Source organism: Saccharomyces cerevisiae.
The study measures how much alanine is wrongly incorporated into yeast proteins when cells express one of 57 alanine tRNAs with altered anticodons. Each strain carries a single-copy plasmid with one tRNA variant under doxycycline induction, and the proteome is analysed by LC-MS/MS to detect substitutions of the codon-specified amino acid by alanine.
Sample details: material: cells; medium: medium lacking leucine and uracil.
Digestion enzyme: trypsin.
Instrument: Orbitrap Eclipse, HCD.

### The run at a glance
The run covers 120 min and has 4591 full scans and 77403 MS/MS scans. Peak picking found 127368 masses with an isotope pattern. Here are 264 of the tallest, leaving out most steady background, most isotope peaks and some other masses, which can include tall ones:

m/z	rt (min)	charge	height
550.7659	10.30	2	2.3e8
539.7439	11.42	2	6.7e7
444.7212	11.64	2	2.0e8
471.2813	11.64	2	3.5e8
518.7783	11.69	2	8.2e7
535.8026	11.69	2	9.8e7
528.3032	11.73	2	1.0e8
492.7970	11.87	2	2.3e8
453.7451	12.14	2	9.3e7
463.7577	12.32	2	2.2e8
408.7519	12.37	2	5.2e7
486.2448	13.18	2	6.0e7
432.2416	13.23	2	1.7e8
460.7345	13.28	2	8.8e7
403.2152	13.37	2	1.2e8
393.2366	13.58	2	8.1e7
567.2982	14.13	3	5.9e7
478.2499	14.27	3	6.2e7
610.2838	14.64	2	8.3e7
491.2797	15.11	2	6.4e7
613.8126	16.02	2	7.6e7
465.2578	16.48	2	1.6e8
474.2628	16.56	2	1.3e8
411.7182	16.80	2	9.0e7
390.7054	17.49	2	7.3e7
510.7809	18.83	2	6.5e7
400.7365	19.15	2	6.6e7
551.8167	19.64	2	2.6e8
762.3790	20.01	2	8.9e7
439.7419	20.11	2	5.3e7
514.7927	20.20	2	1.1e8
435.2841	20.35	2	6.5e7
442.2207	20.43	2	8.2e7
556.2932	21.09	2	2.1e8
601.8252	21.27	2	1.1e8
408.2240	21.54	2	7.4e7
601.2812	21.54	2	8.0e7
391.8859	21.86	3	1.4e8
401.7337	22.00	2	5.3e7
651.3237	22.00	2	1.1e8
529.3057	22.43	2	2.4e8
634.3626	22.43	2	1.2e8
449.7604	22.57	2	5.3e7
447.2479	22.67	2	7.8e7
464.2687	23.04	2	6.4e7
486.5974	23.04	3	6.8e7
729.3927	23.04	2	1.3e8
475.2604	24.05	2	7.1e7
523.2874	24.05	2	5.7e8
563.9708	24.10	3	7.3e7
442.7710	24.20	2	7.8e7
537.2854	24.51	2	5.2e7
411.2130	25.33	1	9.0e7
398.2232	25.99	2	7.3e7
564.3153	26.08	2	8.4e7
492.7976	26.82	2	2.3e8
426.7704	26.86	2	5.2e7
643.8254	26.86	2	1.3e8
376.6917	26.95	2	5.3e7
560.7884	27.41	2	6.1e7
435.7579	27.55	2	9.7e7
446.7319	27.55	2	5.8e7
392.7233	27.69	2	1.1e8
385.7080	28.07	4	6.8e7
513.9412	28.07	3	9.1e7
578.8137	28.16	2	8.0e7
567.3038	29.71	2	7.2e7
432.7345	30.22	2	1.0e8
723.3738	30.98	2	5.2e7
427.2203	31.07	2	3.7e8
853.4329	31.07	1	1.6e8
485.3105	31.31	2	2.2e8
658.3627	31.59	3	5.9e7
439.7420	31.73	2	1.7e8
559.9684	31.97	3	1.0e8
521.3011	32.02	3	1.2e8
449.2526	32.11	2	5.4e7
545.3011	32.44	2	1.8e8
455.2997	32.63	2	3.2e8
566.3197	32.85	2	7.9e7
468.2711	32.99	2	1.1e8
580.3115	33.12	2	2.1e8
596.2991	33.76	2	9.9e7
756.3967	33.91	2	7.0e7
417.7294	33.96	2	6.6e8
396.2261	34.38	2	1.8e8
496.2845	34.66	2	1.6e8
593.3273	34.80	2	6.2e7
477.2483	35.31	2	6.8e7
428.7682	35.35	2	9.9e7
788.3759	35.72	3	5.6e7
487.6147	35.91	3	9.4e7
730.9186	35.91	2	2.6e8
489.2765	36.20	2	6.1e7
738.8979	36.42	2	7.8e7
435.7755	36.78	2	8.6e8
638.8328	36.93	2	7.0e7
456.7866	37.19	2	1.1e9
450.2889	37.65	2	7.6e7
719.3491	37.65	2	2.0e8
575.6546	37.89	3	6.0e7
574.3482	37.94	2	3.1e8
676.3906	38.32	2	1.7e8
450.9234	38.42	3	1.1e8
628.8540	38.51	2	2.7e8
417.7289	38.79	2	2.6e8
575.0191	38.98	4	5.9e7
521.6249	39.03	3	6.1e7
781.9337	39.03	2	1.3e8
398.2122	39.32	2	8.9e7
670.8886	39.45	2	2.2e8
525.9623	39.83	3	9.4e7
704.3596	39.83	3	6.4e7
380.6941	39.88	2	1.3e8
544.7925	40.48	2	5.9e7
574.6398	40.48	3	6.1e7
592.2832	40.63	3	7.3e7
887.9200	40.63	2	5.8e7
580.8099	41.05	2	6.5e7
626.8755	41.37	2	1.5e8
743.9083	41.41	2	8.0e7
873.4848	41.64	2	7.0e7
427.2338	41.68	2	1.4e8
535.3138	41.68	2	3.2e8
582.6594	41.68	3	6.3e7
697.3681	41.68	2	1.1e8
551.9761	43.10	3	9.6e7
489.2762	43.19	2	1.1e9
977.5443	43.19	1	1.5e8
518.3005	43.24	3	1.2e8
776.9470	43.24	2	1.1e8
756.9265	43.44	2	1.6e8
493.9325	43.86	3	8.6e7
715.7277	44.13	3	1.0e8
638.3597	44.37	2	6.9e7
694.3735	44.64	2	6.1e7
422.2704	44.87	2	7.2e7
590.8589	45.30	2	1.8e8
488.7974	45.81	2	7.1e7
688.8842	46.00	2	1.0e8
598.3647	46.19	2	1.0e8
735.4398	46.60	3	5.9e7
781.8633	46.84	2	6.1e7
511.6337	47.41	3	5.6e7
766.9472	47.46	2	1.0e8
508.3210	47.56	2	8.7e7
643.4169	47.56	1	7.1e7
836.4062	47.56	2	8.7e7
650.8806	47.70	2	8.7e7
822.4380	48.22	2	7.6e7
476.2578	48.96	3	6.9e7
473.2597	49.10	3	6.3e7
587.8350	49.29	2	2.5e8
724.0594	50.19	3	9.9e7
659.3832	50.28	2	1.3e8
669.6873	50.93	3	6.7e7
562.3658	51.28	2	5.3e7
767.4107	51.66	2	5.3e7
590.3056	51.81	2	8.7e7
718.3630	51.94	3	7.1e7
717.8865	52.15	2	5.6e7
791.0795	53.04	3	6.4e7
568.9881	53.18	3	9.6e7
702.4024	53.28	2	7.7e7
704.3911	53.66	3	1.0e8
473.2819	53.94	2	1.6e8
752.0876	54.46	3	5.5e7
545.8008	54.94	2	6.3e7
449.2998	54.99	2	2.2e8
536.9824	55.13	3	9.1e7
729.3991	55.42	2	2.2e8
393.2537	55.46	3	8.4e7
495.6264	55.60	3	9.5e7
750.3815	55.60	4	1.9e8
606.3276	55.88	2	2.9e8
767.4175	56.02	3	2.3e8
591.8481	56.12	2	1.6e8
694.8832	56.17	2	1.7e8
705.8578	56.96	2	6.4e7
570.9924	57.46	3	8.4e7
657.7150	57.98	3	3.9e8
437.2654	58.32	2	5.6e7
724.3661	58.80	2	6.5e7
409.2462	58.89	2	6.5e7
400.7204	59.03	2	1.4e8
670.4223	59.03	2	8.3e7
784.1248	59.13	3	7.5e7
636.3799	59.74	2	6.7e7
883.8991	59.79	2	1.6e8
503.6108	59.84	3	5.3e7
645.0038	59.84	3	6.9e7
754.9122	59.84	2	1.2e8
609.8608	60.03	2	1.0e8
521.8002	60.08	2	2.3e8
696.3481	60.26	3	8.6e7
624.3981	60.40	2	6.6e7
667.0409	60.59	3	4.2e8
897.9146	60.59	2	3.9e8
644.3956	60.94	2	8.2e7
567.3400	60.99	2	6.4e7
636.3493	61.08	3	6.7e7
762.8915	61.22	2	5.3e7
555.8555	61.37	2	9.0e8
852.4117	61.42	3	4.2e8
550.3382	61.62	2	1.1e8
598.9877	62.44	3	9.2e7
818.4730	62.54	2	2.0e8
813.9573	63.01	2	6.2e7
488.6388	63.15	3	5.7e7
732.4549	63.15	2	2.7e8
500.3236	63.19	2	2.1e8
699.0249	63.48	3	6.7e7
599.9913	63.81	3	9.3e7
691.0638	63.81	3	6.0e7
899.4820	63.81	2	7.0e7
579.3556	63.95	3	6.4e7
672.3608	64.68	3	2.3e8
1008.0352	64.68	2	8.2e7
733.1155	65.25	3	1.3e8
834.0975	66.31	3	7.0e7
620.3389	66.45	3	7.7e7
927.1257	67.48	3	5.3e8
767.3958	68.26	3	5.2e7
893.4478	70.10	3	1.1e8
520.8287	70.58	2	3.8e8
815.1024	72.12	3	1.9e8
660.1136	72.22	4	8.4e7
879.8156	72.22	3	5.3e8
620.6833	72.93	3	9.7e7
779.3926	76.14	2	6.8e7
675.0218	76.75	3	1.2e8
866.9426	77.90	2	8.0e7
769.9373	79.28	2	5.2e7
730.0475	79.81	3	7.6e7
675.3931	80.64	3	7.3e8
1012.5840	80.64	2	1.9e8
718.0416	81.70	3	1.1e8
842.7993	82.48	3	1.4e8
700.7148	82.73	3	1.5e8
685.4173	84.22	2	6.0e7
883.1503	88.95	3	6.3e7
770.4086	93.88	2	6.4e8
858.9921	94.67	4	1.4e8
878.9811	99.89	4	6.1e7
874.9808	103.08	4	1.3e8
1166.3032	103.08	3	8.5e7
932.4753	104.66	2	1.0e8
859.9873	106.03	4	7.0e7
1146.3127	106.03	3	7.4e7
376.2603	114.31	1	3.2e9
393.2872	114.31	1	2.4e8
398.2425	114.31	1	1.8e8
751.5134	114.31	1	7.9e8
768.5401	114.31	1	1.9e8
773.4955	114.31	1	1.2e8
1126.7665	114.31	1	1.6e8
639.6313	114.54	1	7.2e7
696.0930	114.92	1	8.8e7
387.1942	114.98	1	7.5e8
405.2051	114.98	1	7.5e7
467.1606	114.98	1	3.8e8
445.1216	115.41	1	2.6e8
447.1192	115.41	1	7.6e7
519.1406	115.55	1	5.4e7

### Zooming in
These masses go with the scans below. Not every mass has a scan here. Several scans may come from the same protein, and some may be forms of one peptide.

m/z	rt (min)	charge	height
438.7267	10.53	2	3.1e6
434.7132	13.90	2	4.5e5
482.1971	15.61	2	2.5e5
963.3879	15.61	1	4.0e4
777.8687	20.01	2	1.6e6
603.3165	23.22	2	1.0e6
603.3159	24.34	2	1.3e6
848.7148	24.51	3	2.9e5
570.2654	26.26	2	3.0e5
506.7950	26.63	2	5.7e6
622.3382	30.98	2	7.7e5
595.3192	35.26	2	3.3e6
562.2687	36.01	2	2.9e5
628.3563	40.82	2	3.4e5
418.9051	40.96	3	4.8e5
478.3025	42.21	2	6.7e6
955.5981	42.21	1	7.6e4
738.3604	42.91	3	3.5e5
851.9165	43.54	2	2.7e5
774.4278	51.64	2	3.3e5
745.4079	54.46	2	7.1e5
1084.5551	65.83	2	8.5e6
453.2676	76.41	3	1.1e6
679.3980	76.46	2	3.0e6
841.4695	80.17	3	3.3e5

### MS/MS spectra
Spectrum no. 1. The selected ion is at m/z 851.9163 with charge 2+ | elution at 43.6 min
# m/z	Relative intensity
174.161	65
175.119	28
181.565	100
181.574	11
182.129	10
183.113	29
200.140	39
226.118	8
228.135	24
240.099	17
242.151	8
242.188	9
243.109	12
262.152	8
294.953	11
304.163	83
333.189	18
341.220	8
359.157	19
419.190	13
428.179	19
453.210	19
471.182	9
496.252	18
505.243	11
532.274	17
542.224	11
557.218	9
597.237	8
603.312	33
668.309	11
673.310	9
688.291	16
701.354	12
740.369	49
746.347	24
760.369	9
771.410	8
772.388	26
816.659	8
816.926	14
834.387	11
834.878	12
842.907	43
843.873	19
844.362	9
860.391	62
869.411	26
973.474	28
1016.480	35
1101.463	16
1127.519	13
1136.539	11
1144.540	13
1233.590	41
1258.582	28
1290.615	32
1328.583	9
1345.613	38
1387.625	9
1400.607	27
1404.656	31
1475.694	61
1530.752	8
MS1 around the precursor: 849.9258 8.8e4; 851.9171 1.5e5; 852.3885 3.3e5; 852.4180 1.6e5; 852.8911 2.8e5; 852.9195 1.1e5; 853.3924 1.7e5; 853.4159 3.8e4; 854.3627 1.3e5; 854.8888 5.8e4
Best hit: QVANGPYLNSYYASR [0.99]
Ion assignments:
y1	175.119
y2	262.152
y3	333.189
y4	496.252
y6	746.347
y7	860.391
y8	973.474
y9	1136.539
y10	1233.590
y11	1290.615
y12	1404.656
y13	1475.694
b2	228.135
y12-NH3	1387.625
b5-NH3	453.210
a2	200.140
precursor-H2O++	842.907
ANG internal	243.109

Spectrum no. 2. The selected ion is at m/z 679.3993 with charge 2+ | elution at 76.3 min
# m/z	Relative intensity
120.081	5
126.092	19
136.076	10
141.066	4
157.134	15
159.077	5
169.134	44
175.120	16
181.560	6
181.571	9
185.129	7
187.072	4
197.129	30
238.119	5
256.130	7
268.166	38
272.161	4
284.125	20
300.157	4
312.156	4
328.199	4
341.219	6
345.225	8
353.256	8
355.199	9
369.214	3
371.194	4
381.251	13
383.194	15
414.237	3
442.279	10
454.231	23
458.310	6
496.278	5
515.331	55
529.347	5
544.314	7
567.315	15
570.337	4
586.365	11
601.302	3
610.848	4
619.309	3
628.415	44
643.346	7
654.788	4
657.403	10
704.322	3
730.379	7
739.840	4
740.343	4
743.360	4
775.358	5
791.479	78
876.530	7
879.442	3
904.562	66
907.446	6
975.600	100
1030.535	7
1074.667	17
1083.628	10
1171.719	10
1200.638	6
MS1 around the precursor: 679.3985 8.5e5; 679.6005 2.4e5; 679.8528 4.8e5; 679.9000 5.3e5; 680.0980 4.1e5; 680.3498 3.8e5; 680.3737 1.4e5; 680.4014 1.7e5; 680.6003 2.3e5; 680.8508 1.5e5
Best hit: ADPVALYLGLK(ac)R [0.99]
Ion assignments:
y1	175.120
y2	345.225
y3	458.310
y4	515.331
y5	628.415
y6	791.479
y7	904.562
y8	975.600
y9	1074.667
y10	1171.719
y10++	586.365
b2	187.072
b3	284.125
b4	383.194
b5	454.231
b6	567.315
b7	730.379
y2-NH3	328.199
a2	159.077
a3	256.130
a4	355.199
AL-CO internal	157.134
PV-CO internal	169.134
AL internal	185.129
PV internal	197.129
PVA internal	268.166
DPV internal	312.156
GLK(ac) internal	341.219
PVAL internal	381.251
PVALY internal	544.314
PVALYL internal	657.403
imm. K(ac)-NH3	126.092
imm. Y	136.076

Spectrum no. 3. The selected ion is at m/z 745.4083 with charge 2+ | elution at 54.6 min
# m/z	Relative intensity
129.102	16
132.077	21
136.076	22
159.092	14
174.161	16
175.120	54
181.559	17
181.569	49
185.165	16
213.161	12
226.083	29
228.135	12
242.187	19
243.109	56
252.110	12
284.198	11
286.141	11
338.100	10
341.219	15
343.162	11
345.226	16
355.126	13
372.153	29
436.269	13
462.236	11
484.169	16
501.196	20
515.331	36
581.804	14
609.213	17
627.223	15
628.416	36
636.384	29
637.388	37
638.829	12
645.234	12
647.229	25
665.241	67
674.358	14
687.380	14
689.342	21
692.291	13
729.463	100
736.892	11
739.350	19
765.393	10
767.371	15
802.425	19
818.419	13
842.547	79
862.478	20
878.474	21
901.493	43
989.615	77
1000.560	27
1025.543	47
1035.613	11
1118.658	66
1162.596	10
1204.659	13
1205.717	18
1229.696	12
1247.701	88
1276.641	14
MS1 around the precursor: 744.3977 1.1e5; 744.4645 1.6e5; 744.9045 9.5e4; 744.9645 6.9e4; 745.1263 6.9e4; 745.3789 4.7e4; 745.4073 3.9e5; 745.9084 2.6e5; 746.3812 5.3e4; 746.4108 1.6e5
Best hit: NQEEFLTIK(ac)K(ac)R [0.90]
Ion assignments:
y1	175.120
y2	345.226
y3	515.331
y4	628.416
y5	729.463
y6	842.547
y7	989.615
y8	1118.658
y9	1247.701
b2	243.109
b3	372.153
b4	501.196
y9-H2O	1229.696
b2-NH3	226.083
b3-NH3	355.126
b4-NH3	484.169
precursor-NH3++	736.892
IK(ac) internal	284.198
K(ac)K(ac) internal	341.219

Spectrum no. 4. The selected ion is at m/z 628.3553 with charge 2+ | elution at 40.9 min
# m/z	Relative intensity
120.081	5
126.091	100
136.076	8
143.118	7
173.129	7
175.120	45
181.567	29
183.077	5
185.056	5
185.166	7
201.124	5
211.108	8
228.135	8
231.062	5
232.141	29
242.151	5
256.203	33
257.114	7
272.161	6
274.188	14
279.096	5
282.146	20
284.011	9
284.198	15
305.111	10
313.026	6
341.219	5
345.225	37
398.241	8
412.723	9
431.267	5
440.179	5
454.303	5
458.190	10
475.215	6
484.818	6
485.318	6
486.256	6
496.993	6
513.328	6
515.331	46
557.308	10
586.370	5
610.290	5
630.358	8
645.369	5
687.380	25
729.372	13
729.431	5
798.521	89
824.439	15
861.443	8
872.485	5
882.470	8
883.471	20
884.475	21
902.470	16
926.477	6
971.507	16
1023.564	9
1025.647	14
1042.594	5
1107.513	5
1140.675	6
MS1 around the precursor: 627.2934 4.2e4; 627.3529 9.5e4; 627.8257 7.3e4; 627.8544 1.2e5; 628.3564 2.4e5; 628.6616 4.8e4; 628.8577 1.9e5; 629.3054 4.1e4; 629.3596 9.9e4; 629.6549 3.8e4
Best hit: K(ac)LFHGALVDGR at M+1 [0.85]
Ion assignments:
y1	175.120
y2	232.141
y6	630.358
y7	687.380
y8	824.439
y8++	412.723
y9	971.507
y9++	486.256
b2	284.198
b3	431.267
b9	1023.564
a1	143.118
a2	256.203
GAL internal	242.151
GALV internal	341.219
imm. F	120.081
imm. K(ac)-NH3	126.091

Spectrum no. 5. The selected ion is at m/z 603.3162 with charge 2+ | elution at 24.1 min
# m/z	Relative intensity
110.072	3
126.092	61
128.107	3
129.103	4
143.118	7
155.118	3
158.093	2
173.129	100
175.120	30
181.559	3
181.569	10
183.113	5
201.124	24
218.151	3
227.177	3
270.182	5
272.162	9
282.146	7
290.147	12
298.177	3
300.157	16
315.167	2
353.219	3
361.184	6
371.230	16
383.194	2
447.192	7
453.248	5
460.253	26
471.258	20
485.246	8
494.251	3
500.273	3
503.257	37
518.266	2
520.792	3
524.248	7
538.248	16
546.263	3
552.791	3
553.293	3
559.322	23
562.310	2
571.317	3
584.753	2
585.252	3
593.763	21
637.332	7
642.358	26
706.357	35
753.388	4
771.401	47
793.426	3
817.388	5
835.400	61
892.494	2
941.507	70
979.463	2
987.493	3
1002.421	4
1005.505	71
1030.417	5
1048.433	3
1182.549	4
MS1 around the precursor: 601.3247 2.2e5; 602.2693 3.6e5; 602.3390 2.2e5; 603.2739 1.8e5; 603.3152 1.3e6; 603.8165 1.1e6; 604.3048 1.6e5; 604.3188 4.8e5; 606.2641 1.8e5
Best hit: TVK(ac)EM(ox)VK(ac)DR [0.90]
Ion assignments:
y1	175.120
y2	290.147
y3	460.253
y4	559.322
y5	706.357
y6	835.400
y7	1005.505
y7++	503.257
y8++	552.791
b2	201.124
b3	371.230
b4	500.273
y1-NH3	158.093
y5-CH4SO	642.358
y6-CH4SO	771.401
y6-H2O	817.388
y7-CH4SO	941.507
y7-H2O	987.493
y7-CH4SO++	471.258
y7-H2O++	494.251
y8-CH4SO++	520.792
b2-H2O	183.113
b3-H2O	353.219
a2	173.129
precursor-CH4SO++	571.317
VK(ac) internal	270.182
K(ac)E-CO internal	272.162
K(ac)E-H2O internal	282.146
K(ac)E internal	300.157
K(ac)EM(ox) internal	447.192
VK(ac)EM(ox) internal	546.263
imm. K(ac)-NH3	126.092
imm. K(ac)	143.118
y8++ isotope	553.293

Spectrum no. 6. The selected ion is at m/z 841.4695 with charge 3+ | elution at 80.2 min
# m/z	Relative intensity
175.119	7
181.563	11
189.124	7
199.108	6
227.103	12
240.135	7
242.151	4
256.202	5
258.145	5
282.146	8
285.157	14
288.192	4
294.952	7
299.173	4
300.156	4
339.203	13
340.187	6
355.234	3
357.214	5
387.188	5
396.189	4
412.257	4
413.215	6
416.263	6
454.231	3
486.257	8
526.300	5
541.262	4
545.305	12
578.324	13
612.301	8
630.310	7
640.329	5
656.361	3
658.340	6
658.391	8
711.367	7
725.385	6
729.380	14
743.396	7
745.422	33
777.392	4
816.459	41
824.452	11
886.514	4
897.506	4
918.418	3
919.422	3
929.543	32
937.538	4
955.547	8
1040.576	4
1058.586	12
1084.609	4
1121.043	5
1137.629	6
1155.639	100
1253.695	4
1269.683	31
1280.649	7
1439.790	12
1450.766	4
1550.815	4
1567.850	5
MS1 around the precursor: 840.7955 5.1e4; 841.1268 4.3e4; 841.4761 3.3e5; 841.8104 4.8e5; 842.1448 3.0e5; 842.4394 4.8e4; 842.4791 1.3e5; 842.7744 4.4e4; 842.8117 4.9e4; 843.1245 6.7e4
Best hit: VSK(ac)ETAALLQK(ac)NPELASLEQIR [0.90]
Ion assignments:
y1	175.119
y3	416.263
y4	545.305
y5	658.391
y6	745.422
y7	816.459
y8	929.543
y9	1058.586
y10	1155.639
y10++	578.324
y11	1269.683
y12	1439.790
y13	1567.850
y15++	897.506
b3	357.214
b4	486.257
b6	658.340
b7	729.380
b9	955.547
y9-H2O	1040.576
y10-H2O	1137.629
y13-NH3	1550.815
b3-H2O	339.203
b3-NH3	340.187
b6-H2O	640.329
b7-H2O	711.367
b8-H2O	824.452
b9-H2O	937.538
PE-CO internal	199.108
PE internal	227.103
SK(ac)-H2O internal	240.135
LQ internal	242.151
SK(ac) internal	258.145
K(ac)E-H2O internal	282.146
K(ac)N internal	285.157
QK(ac) internal	299.173
K(ac)E internal	300.156
LLQ internal	355.234
SK(ac)E internal	387.188
LQK(ac) internal	412.257
QK(ac)N internal	413.215
NPEL internal	454.231
LQK(ac)N internal	526.300

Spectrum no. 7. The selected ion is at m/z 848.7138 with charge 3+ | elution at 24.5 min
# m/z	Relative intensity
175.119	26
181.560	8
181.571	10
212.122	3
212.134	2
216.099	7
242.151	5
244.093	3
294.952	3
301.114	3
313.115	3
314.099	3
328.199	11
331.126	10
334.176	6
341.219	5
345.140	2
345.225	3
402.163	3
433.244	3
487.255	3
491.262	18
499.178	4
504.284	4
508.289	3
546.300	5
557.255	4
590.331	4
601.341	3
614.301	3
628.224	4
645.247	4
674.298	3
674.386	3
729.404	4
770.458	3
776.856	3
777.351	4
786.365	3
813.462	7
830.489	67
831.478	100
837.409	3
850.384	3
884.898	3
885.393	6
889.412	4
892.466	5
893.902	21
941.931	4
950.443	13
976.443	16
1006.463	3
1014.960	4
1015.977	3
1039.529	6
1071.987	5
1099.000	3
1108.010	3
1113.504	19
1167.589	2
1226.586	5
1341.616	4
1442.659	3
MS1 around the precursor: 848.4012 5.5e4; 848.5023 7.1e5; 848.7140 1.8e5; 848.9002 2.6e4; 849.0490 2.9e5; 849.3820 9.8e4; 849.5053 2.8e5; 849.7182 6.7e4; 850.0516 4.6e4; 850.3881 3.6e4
Best hit: TNDANEISEQTDIHSNNDNSK(ac)R [0.99]
Ion assignments:
y1	175.119
y2	345.225
y4	546.300
y7	889.412
y8	976.443
y9	1113.504
y9++	557.255
y10	1226.586
y11	1341.616
y12	1442.659
y14++	850.384
y15++	893.902
y16++	950.443
y17++	1014.960
y18++	1071.987
b2	216.099
b3	331.126
b4	402.163
b6	645.247
y2-NH3	328.199
y13-H2O++	776.856
y13-NH3++	777.351
y15-H2O++	884.898
y16-NH3++	941.931
y19-NH3++	1099.000
b3-H2O	313.115
b3-NH3	314.099
b5-NH3	499.178
b6-NH3	628.224
NE internal	244.093
NDA internal	301.114
SEQ internal	345.140
y15-H2O++ isotope	885.393

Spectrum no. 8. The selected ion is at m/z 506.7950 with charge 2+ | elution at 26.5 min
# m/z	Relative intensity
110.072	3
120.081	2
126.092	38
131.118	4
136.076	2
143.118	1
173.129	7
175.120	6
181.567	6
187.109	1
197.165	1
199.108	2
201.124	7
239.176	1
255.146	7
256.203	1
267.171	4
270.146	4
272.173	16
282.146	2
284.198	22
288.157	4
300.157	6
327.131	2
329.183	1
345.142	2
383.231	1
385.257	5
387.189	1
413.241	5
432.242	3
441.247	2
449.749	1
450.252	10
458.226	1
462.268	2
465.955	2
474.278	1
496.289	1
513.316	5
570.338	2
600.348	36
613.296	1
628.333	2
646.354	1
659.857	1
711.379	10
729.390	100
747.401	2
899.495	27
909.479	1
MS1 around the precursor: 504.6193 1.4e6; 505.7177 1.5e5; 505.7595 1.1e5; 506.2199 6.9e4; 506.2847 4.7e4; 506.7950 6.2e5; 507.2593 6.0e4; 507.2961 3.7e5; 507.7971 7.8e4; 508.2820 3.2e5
Best hit: LK(ac)ESQLPR [0.99]
Ion assignments:
y1	175.120
y2	272.173
y3	385.257
y4	513.316
y5	600.348
y6	729.390
y7	899.495
y7++	450.252
b2	284.198
b3	413.241
b5	628.333
y2-NH3	255.146
y4-NH3	496.289
y6-H2O	711.379
y7-H2O++	441.247
b2-NH3	267.171
a2	256.203
K(ac)E-H2O internal	282.146
K(ac)E internal	300.157
ESQ-H2O internal	327.131
SQL internal	329.183
ESQ internal	345.142
K(ac)ES internal	387.189
ESQL internal	458.226
imm. K(ac)-NH3	126.092
imm. K(ac)	143.118

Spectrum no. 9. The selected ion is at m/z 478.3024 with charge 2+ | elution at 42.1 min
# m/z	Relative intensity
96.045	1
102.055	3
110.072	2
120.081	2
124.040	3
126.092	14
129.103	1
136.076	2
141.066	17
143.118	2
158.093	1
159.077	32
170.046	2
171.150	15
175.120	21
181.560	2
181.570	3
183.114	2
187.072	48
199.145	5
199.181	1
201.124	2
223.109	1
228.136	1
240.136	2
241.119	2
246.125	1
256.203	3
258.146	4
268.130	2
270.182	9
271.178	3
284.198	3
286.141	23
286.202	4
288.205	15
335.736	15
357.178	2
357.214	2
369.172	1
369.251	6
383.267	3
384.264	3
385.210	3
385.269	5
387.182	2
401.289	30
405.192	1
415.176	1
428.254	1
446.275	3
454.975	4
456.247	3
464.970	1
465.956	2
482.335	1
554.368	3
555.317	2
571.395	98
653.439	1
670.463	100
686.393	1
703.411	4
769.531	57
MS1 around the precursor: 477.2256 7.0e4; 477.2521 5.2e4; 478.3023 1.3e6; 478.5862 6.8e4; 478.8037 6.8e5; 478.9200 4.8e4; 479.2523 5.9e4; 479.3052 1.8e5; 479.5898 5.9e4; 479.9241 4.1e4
Best hit: GEVVK(ac)IIR [0.99]
Ion assignments:
y1	175.120
y2	288.205
y3	401.289
y4	571.395
y4++	286.202
y5	670.463
y5++	335.736
y6	769.531
y6++	385.269
b2	187.072
b3	286.141
b4	385.210
b5	555.317
y1-NH3	158.093
y2-NH3	271.178
y3-NH3	384.264
y4-NH3	554.368
y5-NH3	653.439
b3-H2O	268.130
a2	159.077
a3	258.146
a4	357.214
VV-CO internal	171.150
VV internal	199.145
K(ac)I-CO internal	256.203
VK(ac) internal	270.182
K(ac)I internal	284.198
VVK(ac) internal	369.251
VK(ac)I internal	383.267
VVK(ac)I internal	482.335
imm. E	102.055
imm. K(ac)-NH3	126.092
imm. K(ac)	143.118

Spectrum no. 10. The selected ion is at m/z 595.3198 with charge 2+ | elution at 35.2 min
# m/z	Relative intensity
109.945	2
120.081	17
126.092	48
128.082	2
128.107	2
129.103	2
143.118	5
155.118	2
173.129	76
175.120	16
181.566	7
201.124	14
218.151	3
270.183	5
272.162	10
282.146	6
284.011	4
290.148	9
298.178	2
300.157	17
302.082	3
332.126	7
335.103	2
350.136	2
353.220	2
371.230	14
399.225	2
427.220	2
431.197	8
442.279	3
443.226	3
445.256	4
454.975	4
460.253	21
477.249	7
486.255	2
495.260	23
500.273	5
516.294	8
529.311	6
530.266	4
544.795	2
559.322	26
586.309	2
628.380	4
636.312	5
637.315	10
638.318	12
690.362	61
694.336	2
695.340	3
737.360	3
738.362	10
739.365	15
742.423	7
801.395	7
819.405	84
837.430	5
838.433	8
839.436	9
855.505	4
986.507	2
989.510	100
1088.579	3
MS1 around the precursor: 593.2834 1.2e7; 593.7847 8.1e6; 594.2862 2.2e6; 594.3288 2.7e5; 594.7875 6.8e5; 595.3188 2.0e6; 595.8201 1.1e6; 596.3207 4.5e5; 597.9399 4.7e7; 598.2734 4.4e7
Relative to scan 5, the neutral mass is about 15.99 Da lighter. The peaks in common include scan 5's b2, b3, b4, y1, y2, y3 and y4. Shifted by that mass, divided by the ion's charge: scan 5's y5 to 690.362, y6 to 819.405, y7 to 989.510, y7++ to 495.260, y8++ to 544.795.
Best hit: TVK(ac)EMVK(ac)DR [0.90]
Ion assignments:
y1	175.120
y2	290.148
y3	460.253
y4	559.322
y5	690.362
y6	819.405
y7	989.510
y7++	495.260
y8	1088.579
y8++	544.795
b2	201.124
b3	371.230
b4	500.273
y3-NH3	443.226
y6-H2O	801.395
y7-H2O++	486.255
b3-H2O	353.220
a2	173.129
precursor-H2O++	586.309
VK(ac) internal	270.183
K(ac)E-CO internal	272.162
K(ac)E-H2O internal	282.146
K(ac)E internal	300.157
VK(ac)E internal	399.225
K(ac)EM internal	431.197
VK(ac)EM internal	530.266
imm. K(ac)-NH3	126.092
imm. K(ac)	143.118

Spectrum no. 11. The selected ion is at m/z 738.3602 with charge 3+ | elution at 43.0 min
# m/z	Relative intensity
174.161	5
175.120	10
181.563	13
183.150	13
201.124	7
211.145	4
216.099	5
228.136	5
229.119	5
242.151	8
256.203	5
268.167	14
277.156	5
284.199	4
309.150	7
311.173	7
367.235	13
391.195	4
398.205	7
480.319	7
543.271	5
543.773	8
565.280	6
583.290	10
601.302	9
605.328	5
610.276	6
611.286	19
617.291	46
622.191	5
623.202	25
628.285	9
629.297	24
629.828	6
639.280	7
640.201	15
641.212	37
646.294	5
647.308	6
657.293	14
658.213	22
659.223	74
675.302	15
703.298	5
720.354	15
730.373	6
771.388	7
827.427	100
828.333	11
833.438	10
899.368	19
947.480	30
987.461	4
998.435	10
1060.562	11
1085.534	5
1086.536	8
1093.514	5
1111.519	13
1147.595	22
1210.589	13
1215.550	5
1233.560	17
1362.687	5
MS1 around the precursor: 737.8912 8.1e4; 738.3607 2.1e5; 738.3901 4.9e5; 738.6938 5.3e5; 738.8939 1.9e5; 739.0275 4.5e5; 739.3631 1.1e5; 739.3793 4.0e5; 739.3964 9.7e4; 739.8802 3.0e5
Best hit: K(ac)LSEDGVTDGDGK(ac)PIPESER [0.40]
Ion assignments:
y1	175.120
y3	391.195
y5	617.291
y5++	309.150
y6	730.373
y7	827.427
b2	284.199
b7	771.388
b9	987.461
a2	256.203

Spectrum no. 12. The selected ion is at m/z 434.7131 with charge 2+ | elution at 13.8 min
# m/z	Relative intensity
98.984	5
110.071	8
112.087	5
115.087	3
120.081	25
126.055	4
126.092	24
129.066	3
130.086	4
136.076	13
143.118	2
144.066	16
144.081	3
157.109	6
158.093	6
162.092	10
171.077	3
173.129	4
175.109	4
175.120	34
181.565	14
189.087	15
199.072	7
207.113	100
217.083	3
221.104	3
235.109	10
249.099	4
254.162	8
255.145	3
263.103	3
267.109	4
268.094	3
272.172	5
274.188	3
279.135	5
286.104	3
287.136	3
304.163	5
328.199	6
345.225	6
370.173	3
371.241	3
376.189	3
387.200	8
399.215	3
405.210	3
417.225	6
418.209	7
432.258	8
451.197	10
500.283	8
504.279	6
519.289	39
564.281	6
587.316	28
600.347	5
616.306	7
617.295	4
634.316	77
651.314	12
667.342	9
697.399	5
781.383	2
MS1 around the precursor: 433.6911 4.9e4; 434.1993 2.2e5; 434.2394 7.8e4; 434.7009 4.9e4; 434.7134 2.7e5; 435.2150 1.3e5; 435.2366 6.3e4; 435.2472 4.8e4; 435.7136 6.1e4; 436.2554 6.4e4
Best hit: SFDSSK(ac)R [0.99]
Ion assignments:
y1	175.120
y2	345.225
y3	432.258
y4	519.289
y5	634.316
y6	781.383
b2	235.109
y1-H2O	157.109
y1-NH3	158.093
y2-NH3	328.199
y5-H2O	616.306
y5-NH3	617.295
a2	207.113
FD internal	263.103
imm. R-NH3	112.087
imm. F	120.081
imm. K(ac)-NH3	126.092
imm. K(ac)	143.118

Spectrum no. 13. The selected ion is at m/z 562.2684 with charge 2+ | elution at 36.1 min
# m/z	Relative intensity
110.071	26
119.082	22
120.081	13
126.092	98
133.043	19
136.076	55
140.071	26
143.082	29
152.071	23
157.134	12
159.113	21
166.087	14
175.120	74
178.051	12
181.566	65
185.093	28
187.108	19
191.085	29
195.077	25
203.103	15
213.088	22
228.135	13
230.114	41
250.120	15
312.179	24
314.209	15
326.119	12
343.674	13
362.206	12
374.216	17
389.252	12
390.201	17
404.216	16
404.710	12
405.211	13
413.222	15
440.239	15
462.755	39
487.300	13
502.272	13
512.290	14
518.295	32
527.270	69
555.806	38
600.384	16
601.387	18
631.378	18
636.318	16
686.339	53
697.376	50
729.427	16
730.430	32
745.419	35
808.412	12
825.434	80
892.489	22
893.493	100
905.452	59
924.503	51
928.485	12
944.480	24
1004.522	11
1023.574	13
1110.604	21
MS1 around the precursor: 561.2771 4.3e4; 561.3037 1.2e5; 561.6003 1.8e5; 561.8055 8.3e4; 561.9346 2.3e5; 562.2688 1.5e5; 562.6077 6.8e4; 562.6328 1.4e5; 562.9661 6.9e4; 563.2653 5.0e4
Best hit: SMC(cam)NIETLR [0.90]
Ion assignments:
y1	175.120
y3	389.252
y4	518.295
y5	631.378
y6	745.419
y7	905.452
a2	191.085
imm. C(cam)	133.043
Likely interfering peptide: TQYELIAQR (2+), giving b2 230.114, y3 374.216, y4 487.300, y5 600.384, y6 729.427, y7 892.489

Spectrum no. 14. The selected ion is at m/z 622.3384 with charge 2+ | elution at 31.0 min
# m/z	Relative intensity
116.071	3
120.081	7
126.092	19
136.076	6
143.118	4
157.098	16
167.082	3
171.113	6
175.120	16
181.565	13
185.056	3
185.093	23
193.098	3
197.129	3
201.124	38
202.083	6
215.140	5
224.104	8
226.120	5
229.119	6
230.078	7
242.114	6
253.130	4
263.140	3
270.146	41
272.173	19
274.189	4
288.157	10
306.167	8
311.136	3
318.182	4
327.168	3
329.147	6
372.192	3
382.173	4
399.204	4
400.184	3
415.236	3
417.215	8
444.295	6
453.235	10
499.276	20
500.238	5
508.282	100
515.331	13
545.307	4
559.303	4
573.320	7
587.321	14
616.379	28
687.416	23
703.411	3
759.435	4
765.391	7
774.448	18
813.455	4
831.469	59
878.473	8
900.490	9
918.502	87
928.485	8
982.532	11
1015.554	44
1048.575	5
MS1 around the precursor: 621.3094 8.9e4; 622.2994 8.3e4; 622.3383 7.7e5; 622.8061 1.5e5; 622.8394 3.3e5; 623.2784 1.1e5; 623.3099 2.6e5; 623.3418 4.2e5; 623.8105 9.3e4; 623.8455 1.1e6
Best hit: DLPSGSATAK(ac)VR [0.99]
Ion assignments:
y1	175.120
y2	274.189
y3	444.295
y4	515.331
y5	616.379
y6	687.416
y7	774.448
y8	831.469
y9	918.502
y10	1015.554
y10++	508.282
b2	229.119
y8-H2O	813.455
y9-H2O	900.490
y10-H2O++	499.276
a2	201.124
PS-CO internal	157.098
PS-H2O internal	167.082
PS internal	185.093
PSG-H2O internal	224.104
PSG internal	242.114
PSGS internal	329.147
PSGSA internal	400.184
imm. K(ac)-NH3	126.092
imm. K(ac)	143.118

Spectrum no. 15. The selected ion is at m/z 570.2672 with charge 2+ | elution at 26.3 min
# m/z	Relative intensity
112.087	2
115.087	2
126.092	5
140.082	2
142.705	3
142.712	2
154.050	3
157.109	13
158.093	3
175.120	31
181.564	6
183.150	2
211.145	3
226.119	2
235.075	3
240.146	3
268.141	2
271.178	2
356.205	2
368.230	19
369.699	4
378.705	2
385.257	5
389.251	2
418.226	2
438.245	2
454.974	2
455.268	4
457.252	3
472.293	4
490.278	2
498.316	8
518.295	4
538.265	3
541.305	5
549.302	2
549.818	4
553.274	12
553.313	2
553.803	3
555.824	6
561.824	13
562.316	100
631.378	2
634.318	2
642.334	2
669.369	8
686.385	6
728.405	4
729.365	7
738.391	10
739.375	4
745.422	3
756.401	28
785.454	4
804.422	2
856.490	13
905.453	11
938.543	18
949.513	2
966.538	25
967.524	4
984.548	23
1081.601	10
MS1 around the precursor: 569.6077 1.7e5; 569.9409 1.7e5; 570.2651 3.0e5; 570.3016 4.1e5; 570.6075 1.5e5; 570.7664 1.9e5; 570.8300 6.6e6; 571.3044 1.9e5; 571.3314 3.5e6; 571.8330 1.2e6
Against scan 13, this peptide measures about 16.00 Da heavier. Recurring here: scan 13's y1, y3, y4, y5, y6 and y7.
Best hit: SM(ox)C(cam)NIETLR [0.90]
Ion assignments:
y1	175.120
y3	389.251
y4	518.295
y5	631.378
y6	745.422
y7	905.453
b2	235.075
y1-H2O	157.109
y1-NH3	158.093
y2-NH3	271.178
precursor-CH4SO++	538.265
imm. R-NH3	112.087

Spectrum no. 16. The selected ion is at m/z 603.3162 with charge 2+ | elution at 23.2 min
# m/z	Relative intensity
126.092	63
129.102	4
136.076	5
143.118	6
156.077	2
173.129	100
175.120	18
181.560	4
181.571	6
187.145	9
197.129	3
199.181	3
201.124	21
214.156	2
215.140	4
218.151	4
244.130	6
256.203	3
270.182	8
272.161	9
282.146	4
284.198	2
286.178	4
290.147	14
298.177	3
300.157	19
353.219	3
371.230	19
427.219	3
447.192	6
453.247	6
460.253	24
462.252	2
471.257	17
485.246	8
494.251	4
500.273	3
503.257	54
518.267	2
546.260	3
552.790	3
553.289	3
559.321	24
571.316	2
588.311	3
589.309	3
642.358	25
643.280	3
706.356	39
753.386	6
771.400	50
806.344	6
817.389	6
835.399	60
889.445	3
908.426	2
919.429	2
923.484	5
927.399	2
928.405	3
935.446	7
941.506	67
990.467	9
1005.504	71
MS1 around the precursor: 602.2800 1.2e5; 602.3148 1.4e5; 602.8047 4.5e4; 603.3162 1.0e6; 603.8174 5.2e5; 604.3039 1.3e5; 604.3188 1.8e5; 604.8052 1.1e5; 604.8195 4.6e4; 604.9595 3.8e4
The same precursor as scan 5. Recurring here: scan 5's y2, y3, y4, y5, y6, y7, y7++ and y8++.
Best hit: TVK(ac)EM(ox)VK(ac)DR [0.90]
Ion assignments:
y1	175.120
y2	290.147
y3	460.253
y4	559.321
y5	706.356
y6	835.399
y7	1005.504
y7++	503.257
y8++	552.790
b2	201.124
b3	371.230
b4	500.273
y5-CH4SO	642.358
y6-CH4SO	771.400
y6-H2O	817.389
y7-CH4SO	941.506
y7-CH4SO++	471.257
y7-H2O++	494.251
b3-H2O	353.219
a2	173.129
precursor-CH4SO++	571.316
VK(ac) internal	270.182
K(ac)E-CO internal	272.161
K(ac)E-H2O internal	282.146
K(ac)E internal	300.157
K(ac)EM(ox) internal	447.192
VK(ac)EM(ox) internal	546.260
imm. K(ac)-NH3	126.092
imm. K(ac)	143.118
y8++ isotope	553.289

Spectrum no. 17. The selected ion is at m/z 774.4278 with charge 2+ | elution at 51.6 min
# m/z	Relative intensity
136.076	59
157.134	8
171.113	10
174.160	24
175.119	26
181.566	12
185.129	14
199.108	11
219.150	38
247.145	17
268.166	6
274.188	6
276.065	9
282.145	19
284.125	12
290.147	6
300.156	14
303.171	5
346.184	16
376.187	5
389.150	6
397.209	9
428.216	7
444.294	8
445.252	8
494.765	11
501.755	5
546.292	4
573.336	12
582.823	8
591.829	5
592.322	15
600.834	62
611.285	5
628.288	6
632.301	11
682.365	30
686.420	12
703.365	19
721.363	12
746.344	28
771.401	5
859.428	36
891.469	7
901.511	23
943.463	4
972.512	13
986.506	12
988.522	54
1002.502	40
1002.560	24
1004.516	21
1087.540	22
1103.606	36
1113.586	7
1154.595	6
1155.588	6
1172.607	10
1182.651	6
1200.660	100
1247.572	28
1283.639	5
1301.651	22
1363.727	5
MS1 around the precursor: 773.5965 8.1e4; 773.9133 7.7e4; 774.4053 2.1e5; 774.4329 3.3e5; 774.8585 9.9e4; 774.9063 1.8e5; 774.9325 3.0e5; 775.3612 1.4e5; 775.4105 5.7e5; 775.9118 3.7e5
Best hit: LAYPTTQSLEK(ac)VR [0.99]
Ion assignments:
y1	175.119
y2	274.188
y3	444.294
y4	573.336
y5	686.420
y7	901.511
y8	1002.560
y9	1103.606
y10	1200.660
y10++	600.834
y11	1363.727
y11++	682.365
b2	185.129
b5	546.292
y10-H2O	1182.651
y10-H2O++	591.829
y10-NH3++	592.322
b10-NH3	1087.540
a2	157.134
PT-CO internal	171.113
PT internal	199.108
EK(ac)-H2O internal	282.145
EK(ac) internal	300.156
PTTQ internal	428.216
imm. Y	136.076

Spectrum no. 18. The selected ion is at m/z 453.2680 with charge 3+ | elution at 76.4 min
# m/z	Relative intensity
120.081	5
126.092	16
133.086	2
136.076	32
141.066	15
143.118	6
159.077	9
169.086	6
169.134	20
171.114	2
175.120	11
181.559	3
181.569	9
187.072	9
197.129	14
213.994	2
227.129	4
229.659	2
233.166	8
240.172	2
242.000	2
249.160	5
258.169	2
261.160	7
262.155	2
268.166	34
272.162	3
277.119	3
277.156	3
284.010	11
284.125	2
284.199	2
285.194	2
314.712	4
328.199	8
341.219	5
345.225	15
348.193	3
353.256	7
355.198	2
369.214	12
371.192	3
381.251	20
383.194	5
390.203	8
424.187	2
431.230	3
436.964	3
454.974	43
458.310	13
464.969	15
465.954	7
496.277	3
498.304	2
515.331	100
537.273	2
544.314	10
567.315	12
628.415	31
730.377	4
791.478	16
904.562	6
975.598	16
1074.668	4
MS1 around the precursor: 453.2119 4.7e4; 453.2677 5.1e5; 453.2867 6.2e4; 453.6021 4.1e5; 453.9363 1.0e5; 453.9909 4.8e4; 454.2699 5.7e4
Same neutral mass as scan 2, at another charge and at about the same time. Recurring here: that scan's y2, y3, y4, y5, y6, y7, y8 and y9.
Best hit: ADPVALYLGLK(ac)R [0.99]
Ion assignments:
y1	175.120
y2	345.225
y3	458.310
y3++	229.659
y4	515.331
y4++	258.169
y5	628.415
y5++	314.712
y6	791.478
y7	904.562
y8	975.598
y9	1074.668
b2	187.072
b3	284.125
b4	383.194
b6	567.315
b7	730.377
y2-NH3	328.199
y4-NH3	498.304
a2	159.077
a4	355.198
PV-CO internal	169.134
VA internal	171.114
PV internal	197.129
LY-CO internal	249.160
PVA internal	268.166
LY internal	277.156
LK(ac) internal	284.199
GLK(ac) internal	341.219
ALY internal	348.193
PVAL internal	381.251
PVALY internal	544.314
imm. K(ac)-NH3	126.092
imm. Y	136.076
imm. K(ac)	143.118

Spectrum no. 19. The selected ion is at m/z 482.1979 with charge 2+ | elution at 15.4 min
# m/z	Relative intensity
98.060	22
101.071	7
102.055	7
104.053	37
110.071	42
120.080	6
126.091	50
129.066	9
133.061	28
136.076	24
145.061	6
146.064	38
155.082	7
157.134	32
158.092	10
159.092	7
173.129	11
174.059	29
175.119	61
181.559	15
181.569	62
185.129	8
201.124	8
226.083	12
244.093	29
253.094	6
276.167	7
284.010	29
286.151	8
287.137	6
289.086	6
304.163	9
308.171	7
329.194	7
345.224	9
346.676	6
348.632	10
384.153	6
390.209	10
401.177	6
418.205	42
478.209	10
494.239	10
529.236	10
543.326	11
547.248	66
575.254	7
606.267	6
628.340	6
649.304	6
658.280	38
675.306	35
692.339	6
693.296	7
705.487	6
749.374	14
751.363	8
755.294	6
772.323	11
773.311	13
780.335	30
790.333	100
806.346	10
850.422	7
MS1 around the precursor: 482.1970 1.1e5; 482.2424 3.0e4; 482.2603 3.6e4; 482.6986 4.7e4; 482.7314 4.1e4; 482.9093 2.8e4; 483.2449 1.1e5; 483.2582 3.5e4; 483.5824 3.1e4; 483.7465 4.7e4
Best hit: (ac)-MDQENER [0.99]
Ion assignments:
y1	175.119
y2	304.163
y3	418.205
y4	547.248
y5	675.306
y6	790.333
b1	174.059
b2	289.086
y1-NH3	158.092
y2-H2O	286.151
y2-NH3	287.137
y3-NH3	401.177
y4-H2O	529.236
y5-NH3	658.280
y6-H2O	772.323
y6-NH3	773.311
a1	146.064
DQ internal	244.093
imm. Q	101.071
imm. E	102.055
imm. M	104.053

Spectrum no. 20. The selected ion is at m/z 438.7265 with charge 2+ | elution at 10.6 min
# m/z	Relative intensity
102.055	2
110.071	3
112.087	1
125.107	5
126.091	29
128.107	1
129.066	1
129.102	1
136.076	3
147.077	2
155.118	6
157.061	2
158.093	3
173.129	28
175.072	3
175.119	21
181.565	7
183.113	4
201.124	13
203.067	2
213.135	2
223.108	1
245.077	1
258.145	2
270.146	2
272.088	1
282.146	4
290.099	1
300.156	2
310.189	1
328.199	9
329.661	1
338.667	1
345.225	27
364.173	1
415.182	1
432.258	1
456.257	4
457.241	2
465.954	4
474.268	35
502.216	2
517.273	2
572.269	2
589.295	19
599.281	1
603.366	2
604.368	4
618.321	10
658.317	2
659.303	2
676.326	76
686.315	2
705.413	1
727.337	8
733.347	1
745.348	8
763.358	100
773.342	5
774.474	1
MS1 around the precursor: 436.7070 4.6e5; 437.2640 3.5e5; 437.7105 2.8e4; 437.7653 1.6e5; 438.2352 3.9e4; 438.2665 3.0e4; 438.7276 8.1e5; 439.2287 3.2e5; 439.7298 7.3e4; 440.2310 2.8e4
Best hit: LSSDEK(ac)R [0.98]
Ion assignments:
y1	175.119
y2	345.225
y3	474.268
y4	589.295
y5	676.326
y5++	338.667
y6	763.358
b2	201.124
y1-NH3	158.093
y2-NH3	328.199
y3-H2O	456.257
y3-NH3	457.241
y4-NH3	572.269
y5-H2O	658.317
y5-NH3	659.303
y5-H2O++	329.661
y6-H2O	745.348
b2-H2O	183.113
b3-H2O	270.146
a2	173.129
SS-CO internal	147.077
SS-H2O internal	157.061
SS internal	175.072
SD internal	203.067
DE internal	245.077
SSD-H2O internal	272.088
EK(ac)-H2O internal	282.146
SSD internal	290.099
EK(ac) internal	300.156
DEK(ac) internal	415.182
SDEK(ac) internal	502.216
imm. E	102.055
imm. R-NH3	112.087
imm. K(ac)-NH3	126.091

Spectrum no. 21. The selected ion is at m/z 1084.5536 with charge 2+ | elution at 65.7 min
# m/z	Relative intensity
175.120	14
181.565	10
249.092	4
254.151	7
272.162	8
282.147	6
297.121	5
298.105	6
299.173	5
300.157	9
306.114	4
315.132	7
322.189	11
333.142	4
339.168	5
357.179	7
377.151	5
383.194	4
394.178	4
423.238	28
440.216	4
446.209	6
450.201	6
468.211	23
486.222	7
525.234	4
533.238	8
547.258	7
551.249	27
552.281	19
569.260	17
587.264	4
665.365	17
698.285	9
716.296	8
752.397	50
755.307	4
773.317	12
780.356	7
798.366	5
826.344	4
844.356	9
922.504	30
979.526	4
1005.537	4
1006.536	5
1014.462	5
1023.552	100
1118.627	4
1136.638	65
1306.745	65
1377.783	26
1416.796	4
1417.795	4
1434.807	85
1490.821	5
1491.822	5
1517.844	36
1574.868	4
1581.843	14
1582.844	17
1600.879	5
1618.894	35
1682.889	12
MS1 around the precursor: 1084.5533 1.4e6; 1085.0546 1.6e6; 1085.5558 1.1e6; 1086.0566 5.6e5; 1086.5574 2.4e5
Best hit: none found

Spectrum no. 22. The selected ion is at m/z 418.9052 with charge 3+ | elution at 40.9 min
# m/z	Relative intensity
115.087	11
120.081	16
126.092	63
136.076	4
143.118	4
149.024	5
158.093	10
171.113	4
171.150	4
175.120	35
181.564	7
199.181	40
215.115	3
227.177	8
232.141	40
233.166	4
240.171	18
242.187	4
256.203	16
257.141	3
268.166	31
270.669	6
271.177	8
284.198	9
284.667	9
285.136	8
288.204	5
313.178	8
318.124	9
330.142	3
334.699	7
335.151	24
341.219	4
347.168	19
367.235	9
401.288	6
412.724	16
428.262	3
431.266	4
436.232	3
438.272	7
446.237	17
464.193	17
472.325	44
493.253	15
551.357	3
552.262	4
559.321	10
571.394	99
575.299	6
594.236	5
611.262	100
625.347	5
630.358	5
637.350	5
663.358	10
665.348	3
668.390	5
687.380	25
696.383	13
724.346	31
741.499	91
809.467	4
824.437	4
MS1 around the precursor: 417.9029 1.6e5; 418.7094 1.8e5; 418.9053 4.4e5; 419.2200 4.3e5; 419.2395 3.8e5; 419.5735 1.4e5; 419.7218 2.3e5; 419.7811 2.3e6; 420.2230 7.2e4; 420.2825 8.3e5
Best hit: K(ac)LFHGALVDGR [0.98]
Ion assignments:
y1	175.120
y2	232.141
y3	347.168
y4	446.237
y5	559.321
y6	630.358
y7	687.380
y8	824.437
y8++	412.724
b2	284.198
b3	431.266
b4++	284.667
b5	625.347
b5++	313.178
b6	696.383
b7	809.467
y1-NH3	158.093
y2-NH3	215.115
y3-NH3	330.142
a1	143.118
a2	256.203
a6	668.390
imm. F	120.081
imm. K(ac)-NH3	126.092
Likely interfering peptide: VIQPILR (2+), giving y2 288.204, b3 341.219, y3 401.288, b4 438.272, b5 551.357

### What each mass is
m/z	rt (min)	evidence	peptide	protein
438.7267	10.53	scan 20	LSSDEK(ac)R	RPB5
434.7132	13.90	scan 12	SFDSSK(ac)R	RSC3
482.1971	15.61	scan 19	(ac)-MDQENER	RPB5
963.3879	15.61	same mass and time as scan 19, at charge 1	(ac)-MDQENER	RPB5
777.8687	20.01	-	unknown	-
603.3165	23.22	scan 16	TVK(ac)EM(ox)VK(ac)DR	RPB5
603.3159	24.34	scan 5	TVK(ac)EM(ox)VK(ac)DR	RPB5
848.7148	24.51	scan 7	TNDANEISEQTDIHSNNDNSK(ac)R	RSC3
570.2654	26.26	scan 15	SM(ox)C(cam)NIETLR	RSC3
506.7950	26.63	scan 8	LK(ac)ESQLPR	RPB5
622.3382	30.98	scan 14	DLPSGSATAK(ac)VR	YHR127W
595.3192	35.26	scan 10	TVK(ac)EMVK(ac)DR	RPB5
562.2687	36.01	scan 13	SMC(cam)NIETLR	RSC3
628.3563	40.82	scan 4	K(ac)LFHGALVDGR at M+1	YHR127W
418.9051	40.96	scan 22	K(ac)LFHGALVDGR	YHR127W
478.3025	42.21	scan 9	GEVVK(ac)IIR	RPB5
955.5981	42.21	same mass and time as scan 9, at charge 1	GEVVK(ac)IIR	RPB5
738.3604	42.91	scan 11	K(ac)LSEDGVTDGDGK(ac)PIPESER (only a guess)	RSC3, if the peptide is right
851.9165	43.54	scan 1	QVANGPYLNSYYASR	RSC3
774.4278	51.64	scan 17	LAYPTTQSLEK(ac)VR	YHR127W
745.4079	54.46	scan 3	NQEEFLTIK(ac)K(ac)R	RSC3
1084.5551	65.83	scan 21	unknown	-
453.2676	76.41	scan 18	ADPVALYLGLK(ac)R	RPB5
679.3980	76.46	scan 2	ADPVALYLGLK(ac)R	RPB5
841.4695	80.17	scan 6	VSK(ac)ETAALLQK(ac)NPELASLEQIR	RSC3

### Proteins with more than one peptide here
- Scans 1, 3, 6, 7, 12, 13 and 15: 6 peptides of Chromatin structure-remodeling complex protein RSC3 (RSC3, Q06639). These scans cover residues 63-77, 79-100, 223-233, 481-489 and 717-745 of its 885 residues. Scan 11 may belong here too.
- Scans 2, 5, 8, 9, 10, 16, 18, 19 and 20: 6 peptides of DNA-directed RNA polymerases I, II, and III subunit RPABC1 (RPB5, P20434). These scans cover residues 1-7, 18-26, 156-162, 170-177 and 181-200 of its 215 residues.
- Scans 4, 14, 17 and 22: 3 peptides of Uncharacterized protein YHR127W (YHR127W, P38833). These scans cover residues 192-227 of its 243 residues.